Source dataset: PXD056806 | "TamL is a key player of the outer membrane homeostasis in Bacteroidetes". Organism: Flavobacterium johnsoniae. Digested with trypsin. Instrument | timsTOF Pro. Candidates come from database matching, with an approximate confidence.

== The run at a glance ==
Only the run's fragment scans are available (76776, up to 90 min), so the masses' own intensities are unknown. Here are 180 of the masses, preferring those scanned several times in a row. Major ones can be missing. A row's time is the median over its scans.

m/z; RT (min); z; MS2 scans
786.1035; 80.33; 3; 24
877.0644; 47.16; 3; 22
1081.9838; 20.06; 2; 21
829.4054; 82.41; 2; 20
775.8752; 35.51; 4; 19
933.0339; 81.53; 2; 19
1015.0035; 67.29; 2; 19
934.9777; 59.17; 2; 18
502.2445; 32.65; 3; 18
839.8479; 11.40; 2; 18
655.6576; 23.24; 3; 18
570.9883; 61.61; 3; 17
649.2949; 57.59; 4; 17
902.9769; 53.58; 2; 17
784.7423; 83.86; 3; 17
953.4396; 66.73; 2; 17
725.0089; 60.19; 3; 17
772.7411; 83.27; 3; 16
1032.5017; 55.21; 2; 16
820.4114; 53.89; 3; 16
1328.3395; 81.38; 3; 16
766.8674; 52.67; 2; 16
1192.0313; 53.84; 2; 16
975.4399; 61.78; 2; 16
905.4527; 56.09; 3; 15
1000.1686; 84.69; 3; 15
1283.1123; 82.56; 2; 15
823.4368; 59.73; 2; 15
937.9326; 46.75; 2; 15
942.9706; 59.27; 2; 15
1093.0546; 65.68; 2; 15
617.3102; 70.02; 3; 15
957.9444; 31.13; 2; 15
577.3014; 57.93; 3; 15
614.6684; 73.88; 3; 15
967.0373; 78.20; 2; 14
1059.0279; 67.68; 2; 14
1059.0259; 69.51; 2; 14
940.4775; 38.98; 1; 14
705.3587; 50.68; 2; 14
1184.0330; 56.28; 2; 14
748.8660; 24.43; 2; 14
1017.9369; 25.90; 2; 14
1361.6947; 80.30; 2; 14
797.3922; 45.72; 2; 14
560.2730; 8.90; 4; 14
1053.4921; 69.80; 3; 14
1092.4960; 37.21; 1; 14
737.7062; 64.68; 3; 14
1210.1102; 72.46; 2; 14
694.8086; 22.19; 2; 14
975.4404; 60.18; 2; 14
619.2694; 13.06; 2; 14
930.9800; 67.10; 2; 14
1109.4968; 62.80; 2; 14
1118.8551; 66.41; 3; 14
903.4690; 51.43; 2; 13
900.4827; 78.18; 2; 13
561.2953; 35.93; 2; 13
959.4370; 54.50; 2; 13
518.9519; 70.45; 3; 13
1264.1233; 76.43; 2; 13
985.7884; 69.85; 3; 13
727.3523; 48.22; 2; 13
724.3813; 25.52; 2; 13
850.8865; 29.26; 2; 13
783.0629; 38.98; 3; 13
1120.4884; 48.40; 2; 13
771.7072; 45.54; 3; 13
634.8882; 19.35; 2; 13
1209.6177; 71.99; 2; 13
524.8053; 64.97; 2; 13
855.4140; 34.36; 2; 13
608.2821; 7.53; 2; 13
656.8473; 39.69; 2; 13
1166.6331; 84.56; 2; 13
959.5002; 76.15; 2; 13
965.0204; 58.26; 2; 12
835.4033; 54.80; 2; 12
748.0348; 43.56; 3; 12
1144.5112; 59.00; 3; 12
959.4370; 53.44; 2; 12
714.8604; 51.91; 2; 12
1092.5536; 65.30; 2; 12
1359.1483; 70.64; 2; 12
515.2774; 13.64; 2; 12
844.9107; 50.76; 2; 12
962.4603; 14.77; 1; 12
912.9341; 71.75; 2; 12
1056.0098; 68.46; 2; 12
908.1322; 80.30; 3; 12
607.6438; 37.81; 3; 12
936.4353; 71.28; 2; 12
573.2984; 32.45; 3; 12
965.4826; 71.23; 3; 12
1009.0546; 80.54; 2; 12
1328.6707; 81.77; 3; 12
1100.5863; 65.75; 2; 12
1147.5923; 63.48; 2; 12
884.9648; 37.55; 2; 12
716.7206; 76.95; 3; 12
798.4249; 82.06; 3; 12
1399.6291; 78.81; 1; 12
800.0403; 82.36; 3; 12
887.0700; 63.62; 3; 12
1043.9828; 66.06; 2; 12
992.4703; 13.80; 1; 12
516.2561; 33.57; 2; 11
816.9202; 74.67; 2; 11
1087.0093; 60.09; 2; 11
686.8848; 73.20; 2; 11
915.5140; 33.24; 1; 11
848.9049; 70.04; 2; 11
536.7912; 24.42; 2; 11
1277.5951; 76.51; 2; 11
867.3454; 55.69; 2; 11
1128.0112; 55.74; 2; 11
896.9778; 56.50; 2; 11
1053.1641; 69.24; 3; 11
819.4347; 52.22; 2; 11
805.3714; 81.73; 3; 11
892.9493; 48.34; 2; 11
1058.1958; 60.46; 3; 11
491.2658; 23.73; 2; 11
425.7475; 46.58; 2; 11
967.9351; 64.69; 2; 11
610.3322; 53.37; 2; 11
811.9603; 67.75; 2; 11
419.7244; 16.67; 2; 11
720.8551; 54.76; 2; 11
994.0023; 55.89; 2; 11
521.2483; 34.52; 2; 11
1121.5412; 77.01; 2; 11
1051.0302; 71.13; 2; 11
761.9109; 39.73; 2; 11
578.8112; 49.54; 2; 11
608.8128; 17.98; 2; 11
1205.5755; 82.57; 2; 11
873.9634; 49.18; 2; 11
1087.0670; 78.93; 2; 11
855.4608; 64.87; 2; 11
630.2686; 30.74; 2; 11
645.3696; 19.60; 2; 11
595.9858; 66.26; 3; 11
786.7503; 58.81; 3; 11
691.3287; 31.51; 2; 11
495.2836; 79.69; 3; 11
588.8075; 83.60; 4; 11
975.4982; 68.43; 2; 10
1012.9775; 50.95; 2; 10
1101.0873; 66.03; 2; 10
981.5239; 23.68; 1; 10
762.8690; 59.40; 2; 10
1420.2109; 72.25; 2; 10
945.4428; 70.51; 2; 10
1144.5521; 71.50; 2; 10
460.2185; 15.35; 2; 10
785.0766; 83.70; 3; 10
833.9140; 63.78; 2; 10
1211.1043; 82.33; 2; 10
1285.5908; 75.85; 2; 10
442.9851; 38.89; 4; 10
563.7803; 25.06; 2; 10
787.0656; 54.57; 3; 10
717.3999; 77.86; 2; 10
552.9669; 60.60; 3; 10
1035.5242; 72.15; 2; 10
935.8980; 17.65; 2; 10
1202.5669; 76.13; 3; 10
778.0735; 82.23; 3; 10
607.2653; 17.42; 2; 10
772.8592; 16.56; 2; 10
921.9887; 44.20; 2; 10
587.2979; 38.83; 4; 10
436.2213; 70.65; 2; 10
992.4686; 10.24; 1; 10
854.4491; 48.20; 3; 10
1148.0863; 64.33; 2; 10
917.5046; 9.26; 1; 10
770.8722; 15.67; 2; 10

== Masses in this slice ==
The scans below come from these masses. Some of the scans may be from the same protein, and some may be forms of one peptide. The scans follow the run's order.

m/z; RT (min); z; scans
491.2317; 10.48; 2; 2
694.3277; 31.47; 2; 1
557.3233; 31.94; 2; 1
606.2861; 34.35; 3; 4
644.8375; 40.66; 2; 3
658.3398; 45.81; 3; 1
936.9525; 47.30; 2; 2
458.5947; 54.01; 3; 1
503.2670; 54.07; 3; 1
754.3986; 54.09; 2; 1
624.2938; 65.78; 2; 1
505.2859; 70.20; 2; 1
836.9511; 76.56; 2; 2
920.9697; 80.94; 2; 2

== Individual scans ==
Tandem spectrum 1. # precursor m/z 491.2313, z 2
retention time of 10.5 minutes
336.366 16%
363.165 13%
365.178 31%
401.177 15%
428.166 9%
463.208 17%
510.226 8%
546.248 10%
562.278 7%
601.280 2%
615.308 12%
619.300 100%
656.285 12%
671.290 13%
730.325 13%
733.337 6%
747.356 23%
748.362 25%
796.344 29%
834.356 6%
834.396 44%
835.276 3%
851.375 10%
Peaks accounted for: 363.17 = b3, 463.21 = y3, 562.28 = y4, 619.30 = y5, 730.33 = y6-17, 747.36 = y6, 834.40 = y7
Sequence: FSQGVQC(+57.02)R (prob. 99%)

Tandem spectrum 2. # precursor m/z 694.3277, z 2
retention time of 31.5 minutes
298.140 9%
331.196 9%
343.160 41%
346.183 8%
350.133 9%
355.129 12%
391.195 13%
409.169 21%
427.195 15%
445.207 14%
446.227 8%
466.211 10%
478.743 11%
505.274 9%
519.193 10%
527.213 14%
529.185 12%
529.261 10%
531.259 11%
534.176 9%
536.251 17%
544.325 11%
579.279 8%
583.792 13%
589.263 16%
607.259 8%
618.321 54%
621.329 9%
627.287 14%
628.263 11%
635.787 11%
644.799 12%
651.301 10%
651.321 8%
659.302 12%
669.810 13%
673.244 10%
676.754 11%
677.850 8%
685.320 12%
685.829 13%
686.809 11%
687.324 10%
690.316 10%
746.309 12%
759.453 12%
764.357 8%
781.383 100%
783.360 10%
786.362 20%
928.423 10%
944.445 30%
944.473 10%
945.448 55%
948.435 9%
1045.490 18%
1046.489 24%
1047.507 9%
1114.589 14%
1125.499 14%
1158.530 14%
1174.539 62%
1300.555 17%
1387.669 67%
Peaks accounted for: 343.16 = b3, 391.20 = y6^2, 589.26 = b5-18, 618.32 = y5, 635.79 = y10-18^2, 644.80 = y10^2, 685.32 = precursor-18^2, 764.36 = y6-17, 781.38 = y6, 944.45 = y7, 1045.49 = y8, 1174.54 = y9
Sequence: VNETYYNSIER (prob. 99%)

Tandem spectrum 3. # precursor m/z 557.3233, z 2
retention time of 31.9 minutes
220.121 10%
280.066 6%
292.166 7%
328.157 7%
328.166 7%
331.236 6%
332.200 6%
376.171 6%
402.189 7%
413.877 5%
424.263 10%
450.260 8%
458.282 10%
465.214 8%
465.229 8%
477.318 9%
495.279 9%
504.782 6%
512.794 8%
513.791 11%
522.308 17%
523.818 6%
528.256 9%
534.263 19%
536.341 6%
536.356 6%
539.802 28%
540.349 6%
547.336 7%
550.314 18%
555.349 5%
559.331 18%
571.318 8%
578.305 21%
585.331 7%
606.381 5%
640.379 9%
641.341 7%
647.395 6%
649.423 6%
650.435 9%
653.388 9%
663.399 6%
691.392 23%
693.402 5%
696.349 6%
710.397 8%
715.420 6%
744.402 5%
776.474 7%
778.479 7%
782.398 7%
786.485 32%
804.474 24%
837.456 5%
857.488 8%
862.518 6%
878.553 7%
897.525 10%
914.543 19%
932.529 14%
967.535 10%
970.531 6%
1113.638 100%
Peaks accounted for: 292.17 = y2-18, 328.17 = b3, 465.21 = b4, 477.32 = int HLLL, 536.34 = y4, 578.31 = b5, 649.42 = y5, 691.39 = b6, 776.47 = a7, 786.49 = y6, 804.47 = b7, 897.53 = y7-17, 914.54 = y7, 967.54 = b8, 1113.64 = precursor
Sequence: AQQHLLLYK (prob. 99%)

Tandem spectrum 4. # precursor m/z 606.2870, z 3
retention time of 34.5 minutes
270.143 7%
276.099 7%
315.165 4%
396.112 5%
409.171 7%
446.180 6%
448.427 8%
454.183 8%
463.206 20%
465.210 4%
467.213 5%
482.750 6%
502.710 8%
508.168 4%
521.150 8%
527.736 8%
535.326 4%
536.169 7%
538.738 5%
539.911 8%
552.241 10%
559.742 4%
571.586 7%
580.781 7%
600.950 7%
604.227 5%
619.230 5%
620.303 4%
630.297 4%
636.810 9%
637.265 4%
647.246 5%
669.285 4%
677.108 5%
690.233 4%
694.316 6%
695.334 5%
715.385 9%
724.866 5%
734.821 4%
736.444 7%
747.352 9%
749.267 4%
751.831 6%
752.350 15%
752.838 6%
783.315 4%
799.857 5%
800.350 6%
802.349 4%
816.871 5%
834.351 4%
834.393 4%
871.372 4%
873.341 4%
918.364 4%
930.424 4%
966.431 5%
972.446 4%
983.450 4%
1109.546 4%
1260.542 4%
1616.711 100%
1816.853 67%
Relative to scan 1, this peptide measures about 835.39 Da heavier. The peaks in common include that scan's y3, y6 and y7.
Peaks accounted for: 315.17 = b3, 446.18 = y3-17, 463.21 = y3, 508.17 = int NDDY, 636.81 = y10^2, 694.32 = y11^2, 747.35 = y6, 751.83 = y12^2, 799.86 = y13-18^2, 800.35 = y13-17^2, 834.39 = y7, 966.43 = b8-17, 983.45 = b8, 1109.55 = y9, 1616.71 = y13
Sequence: SINDDYKFSQGVQC(+57.02)R (prob. 90%)

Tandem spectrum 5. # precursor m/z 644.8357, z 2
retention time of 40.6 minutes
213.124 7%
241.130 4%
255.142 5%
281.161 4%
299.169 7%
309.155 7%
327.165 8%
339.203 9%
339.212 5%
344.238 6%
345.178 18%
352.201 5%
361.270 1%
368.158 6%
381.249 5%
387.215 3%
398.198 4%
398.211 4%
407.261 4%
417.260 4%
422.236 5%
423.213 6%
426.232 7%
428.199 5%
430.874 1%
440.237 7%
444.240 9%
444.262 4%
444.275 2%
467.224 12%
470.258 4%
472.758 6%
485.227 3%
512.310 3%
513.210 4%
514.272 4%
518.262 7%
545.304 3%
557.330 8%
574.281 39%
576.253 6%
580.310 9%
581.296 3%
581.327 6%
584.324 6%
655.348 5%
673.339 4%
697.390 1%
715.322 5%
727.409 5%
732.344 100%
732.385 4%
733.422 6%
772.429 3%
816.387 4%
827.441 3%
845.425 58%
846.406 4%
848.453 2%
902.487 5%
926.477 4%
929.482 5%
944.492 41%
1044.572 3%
Peaks accounted for: nothing assigned
Sequence: none found

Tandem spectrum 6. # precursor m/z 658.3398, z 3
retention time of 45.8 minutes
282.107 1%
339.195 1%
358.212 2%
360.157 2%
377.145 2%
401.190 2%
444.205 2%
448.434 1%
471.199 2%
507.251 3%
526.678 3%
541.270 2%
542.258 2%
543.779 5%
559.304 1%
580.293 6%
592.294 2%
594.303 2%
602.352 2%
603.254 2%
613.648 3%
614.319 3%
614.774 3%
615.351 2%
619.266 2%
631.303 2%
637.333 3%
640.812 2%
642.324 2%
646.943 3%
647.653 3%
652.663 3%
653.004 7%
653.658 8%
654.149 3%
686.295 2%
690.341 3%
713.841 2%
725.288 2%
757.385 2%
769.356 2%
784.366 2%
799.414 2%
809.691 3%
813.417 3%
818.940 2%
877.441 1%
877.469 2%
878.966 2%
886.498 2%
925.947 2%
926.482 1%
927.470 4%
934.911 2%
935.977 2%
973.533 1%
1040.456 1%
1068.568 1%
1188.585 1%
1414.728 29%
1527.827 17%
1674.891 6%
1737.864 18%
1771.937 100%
Peaks accounted for: 282.11 = b3-17, 358.21 = int PFL, 541.27 = b5-18, 542.26 = b5-17, 543.78 = y9^2, 594.30 = y10^2, 652.66 = precursor-17^3, 784.37 = b14-17^2, 877.47 = y15-18^2, 1414.73 = y12, 1527.83 = y13, 1674.89 = y14, 1771.94 = y15
Sequence: NSPFLVQTDNSRPQEIK (prob. 90%)

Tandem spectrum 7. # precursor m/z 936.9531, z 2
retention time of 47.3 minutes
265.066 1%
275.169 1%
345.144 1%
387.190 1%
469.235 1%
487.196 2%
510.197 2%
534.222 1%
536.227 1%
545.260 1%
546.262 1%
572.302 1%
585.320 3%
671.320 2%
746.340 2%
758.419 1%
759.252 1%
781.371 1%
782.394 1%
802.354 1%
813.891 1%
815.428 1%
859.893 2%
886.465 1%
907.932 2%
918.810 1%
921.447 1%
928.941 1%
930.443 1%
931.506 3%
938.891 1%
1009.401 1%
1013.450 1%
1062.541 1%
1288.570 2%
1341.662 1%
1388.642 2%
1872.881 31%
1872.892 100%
Peaks accounted for: 469.24 = b4-17, 585.32 = b5, 781.37 = y6, 1288.57 = y10, 1872.89 = precursor
Sequence: DEIKVNETYYNSIER (prob. 60%)

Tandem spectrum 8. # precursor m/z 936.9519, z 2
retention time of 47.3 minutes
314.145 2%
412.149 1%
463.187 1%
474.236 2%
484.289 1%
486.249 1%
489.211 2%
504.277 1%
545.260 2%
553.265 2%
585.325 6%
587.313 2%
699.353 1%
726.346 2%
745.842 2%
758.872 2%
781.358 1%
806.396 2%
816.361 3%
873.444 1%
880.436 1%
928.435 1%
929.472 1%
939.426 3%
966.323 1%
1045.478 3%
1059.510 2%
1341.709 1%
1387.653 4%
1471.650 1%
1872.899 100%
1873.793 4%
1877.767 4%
Peaks accounted for: 486.25 = b4, 504.28 = y4, 585.33 = b5, 806.40 = y13-17^2, 928.44 = precursor-17^2, 929.47 = b8, 1045.48 = y8, 1387.65 = y11, 1872.90 = precursor
Sequence: DEIKVNETYYNSIER (prob. 90%)

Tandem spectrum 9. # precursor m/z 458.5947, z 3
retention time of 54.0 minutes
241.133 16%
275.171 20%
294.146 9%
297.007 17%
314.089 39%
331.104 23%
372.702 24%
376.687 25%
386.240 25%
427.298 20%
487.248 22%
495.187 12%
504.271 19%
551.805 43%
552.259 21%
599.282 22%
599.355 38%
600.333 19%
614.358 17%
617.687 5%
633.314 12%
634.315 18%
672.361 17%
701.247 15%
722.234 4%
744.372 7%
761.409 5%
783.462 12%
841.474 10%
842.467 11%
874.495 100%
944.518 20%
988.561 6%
Peaks accounted for: 275.17 = y3, 487.25 = y6-17, 504.27 = y6, 551.81 = y11^2, 633.31 = y7, 744.37 = y8-17, 761.41 = y8, 874.50 = y9
Sequence: SAIDILKESAAGAK (prob. 65%); else SALDILKESAAGAK (prob. 25%)
The I/L forms fit the peaks equally well.

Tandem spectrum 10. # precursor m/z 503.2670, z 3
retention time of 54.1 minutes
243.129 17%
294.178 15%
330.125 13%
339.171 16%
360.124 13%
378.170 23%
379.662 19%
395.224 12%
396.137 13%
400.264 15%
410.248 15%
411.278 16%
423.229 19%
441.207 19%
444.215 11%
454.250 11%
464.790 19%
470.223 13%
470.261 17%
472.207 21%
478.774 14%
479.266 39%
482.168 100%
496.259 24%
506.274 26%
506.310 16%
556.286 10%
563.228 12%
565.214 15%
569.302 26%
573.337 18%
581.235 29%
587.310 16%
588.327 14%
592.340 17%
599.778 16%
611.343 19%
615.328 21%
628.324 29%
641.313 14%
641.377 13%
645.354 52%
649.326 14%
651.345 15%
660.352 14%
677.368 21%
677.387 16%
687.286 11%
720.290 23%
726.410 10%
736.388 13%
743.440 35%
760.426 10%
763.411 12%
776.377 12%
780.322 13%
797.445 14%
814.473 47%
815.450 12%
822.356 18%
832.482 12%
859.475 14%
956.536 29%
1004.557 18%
Peaks accounted for: 482.17 = b4, 563.23 = b5-18, 573.34 = y5, 581.24 = b5, 726.41 = y7-17, 743.44 = y7, 797.45 = y8-17, 814.47 = y8
Sequence: HDNDVIAGINNVVK (prob. 90%)

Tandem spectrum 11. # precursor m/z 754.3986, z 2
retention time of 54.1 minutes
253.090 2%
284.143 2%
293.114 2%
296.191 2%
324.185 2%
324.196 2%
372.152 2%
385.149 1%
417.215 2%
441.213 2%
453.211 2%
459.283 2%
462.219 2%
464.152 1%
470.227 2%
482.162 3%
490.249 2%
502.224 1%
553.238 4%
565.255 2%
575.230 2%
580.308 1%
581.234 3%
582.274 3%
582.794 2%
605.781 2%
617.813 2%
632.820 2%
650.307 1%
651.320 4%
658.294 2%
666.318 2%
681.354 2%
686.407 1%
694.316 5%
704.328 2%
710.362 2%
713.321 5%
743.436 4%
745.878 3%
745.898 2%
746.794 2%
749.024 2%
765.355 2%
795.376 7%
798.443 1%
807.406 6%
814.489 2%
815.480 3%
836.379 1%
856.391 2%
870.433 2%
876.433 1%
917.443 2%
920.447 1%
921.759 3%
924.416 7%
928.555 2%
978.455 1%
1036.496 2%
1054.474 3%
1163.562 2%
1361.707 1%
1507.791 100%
Same neutral mass as scan 10, at another charge and at about the same time. Recurring here: that scan's b4, b5, y7 and y8.
Peaks accounted for: 253.09 = b2, 464.15 = b4-18, 482.16 = b4, 553.24 = a5, 581.23 = b5, 582.27 = b11^2, 666.32 = a6, 681.35 = b13^2, 686.41 = y6, 694.32 = b6, 743.44 = y7, 745.88 = precursor-17^2, 765.36 = b7, 814.49 = y8, 917.44 = b9-18, 1163.56 = b11, 1361.71 = b13, 1507.79 = precursor
Sequence: HDNDVIAGINNVVK (prob. 99%)

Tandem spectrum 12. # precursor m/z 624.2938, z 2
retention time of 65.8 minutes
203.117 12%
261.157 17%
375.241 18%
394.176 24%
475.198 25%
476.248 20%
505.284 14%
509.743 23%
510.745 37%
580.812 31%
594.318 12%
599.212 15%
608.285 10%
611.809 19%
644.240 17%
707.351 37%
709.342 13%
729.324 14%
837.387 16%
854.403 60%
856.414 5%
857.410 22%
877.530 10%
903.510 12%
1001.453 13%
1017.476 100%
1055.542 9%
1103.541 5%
Peaks accounted for: 261.16 = y2, 394.18 = b3, 505.28 = y4, 707.35 = y6, 837.39 = y7-17, 854.40 = y7, 1017.48 = y8
Sequence: MVYFDSMLNK (prob. 99%)

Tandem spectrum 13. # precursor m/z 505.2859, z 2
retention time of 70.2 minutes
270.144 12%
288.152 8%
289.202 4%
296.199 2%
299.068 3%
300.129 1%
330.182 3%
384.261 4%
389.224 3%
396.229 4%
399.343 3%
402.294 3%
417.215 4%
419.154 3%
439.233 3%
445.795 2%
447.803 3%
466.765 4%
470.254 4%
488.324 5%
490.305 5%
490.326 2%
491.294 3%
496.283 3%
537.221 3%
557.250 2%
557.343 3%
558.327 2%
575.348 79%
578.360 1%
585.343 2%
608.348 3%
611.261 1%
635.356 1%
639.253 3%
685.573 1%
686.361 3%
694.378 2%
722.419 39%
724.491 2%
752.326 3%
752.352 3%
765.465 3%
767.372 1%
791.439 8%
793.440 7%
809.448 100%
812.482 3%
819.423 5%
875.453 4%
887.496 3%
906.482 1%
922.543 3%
Peaks accounted for: 270.14 = b3-18, 288.15 = b3, 384.26 = y3-17, 396.23 = y7-18^2, 417.22 = b4-18, 488.32 = y4, 496.28 = precursor-18^2, 557.34 = y5-18, 558.33 = y5-17, 575.35 = y5, 722.42 = y6, 791.44 = y7-18, 809.45 = y7, 922.54 = y8
Sequence: SLSFSSLIR (prob. 99%)

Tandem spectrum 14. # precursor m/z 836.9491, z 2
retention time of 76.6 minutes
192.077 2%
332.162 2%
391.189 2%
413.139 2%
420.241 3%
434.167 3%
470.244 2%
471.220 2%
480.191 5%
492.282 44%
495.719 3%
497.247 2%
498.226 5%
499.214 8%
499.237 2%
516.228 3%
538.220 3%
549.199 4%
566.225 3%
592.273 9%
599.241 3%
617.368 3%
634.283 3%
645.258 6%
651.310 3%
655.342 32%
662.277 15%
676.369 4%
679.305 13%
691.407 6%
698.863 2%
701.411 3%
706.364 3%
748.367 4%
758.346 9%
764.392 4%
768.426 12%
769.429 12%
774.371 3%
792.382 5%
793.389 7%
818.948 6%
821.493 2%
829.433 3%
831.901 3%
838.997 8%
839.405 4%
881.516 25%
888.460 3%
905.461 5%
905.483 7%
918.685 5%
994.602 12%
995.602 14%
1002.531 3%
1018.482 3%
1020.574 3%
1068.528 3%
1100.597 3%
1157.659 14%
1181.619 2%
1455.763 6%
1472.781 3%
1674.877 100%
Peaks accounted for: 492.28 = y4, 498.23 = b5-18, 499.21 = b5-17, 651.31 = a6, 655.34 = y5, 662.28 = b6-17, 679.31 = b6, 764.39 = a7, 768.43 = y6, 774.37 = b7-18, 792.38 = b7, 881.52 = y7, 888.46 = b8-17, 905.48 = b8, 994.60 = y8, 995.60 = y8 13C, 1157.66 = y9, 1181.62 = b10, 1455.76 = y12-17, 1472.78 = y12
Sequence: LSSNNYILIYPFTK (prob. 99%)

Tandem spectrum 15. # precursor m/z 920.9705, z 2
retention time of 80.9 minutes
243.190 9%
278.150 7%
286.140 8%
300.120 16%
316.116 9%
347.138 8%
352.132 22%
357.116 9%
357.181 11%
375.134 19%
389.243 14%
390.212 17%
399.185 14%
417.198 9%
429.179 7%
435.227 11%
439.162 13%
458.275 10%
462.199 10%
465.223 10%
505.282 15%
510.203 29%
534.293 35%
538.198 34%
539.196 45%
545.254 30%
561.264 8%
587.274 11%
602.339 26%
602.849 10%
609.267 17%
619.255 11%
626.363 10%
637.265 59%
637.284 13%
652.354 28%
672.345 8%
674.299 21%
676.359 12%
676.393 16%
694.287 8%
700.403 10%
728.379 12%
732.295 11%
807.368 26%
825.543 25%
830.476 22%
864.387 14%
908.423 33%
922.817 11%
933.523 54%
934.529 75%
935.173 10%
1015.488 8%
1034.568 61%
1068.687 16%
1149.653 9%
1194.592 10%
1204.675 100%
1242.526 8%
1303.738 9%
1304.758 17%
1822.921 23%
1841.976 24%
Peaks accounted for: 278.15 = y2, 347.14 = a4, 352.13 = int GMY, 357.12 = b4-18, 375.13 = b4, 505.28 = y4, 510.20 = a5, 538.20 = b5, 602.85 = y11^2, 609.27 = a6, 619.26 = b6-18, 637.27 = b6, 652.35 = y5, 694.29 = b7, 807.37 = b8, 908.42 = b9, 933.52 = y8, 1034.57 = y9, 1204.68 = y11, 1303.74 = y12
Sequence: ADGMYVGLTPALFINMK (prob. 99%)
Probable second peptide in the scan: TESVQEVELPLLLIEK, charge 2, m/z 920.52; its peaks: 417.20 = b4, 545.25 = b5, 674.30 = b6, 825.54 = y7, 1015.49 = b9

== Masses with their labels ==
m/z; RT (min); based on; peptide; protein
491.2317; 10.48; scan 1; FSQGVQC(+57.02)R; T9SS C-terminal target domain-containing protein (A0A1M6PPE8)
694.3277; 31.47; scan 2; VNETYYNSIER; Hydrogenase (NiFe) small subunit HydA (A5FD04)
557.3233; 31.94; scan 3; AQQHLLLYK; Uncharacterized protein (A5FLM0)
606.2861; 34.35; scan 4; SINDDYKFSQGVQC(+57.02)R; T9SS C-terminal target domain-containing protein (A0A1M6PPE8)
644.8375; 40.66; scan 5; unlabelled; -
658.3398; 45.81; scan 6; NSPFLVQTDNSRPQEIK; Uncharacterized protein (A5FLM0)
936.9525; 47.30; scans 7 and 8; DEIKVNETYYNSIER; Hydrogenase (NiFe) small subunit HydA (A5FD04)
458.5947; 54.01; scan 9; SAIDILKESAAGAK (I or L uncertain); Hydrogenase (NiFe) small subunit HydA (A5FD04)
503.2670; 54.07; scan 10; HDNDVIAGINNVVK; Sodium/hydrogen exchanger (A5FD70)
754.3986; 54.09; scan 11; HDNDVIAGINNVVK; Sodium/hydrogen exchanger (A5FD70)
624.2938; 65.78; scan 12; MVYFDSMLNK; Uncharacterized protein (A5FLM0)
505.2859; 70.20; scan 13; SLSFSSLIR; Uncharacterized protein (A5FLM0)
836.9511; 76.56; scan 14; LSSNNYILIYPFTK; Sodium/hydrogen exchanger (A5FD70)
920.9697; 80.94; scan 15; ADGMYVGLTPALFINMK; Outer membrane protein beta-barrel domain-containing protein (O30487)

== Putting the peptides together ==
- Scans 1 and 4: 2 peptides of T9SS C-terminal target domain-containing protein (SAMN05444388_108162, A0A1M6PPE8). These scans cover residues 237-251 of its 430 residues.
- Scans 2, 8 and 9: 3 peptides of Hydrogenase (NiFe) small subunit HydA (Fjoh_3906, A5FD04). These scans cover residues 3-17 and 143-156 of its 375 residues. Scan 7 may belong here too.
- Scans 3, 6, 12 and 13: 4 peptides of Uncharacterized protein (Fjoh_0865, A5FLM0). These scans cover residues 153-161, 186-194, 312-328 and 387-396 of its 484 residues.
- Scans 10, 11 and 14: 2 peptides of Sodium/hydrogen exchanger (Fjoh_3830, A5FD70). These scans cover residues 493-506 and 664-677 of its 706 residues.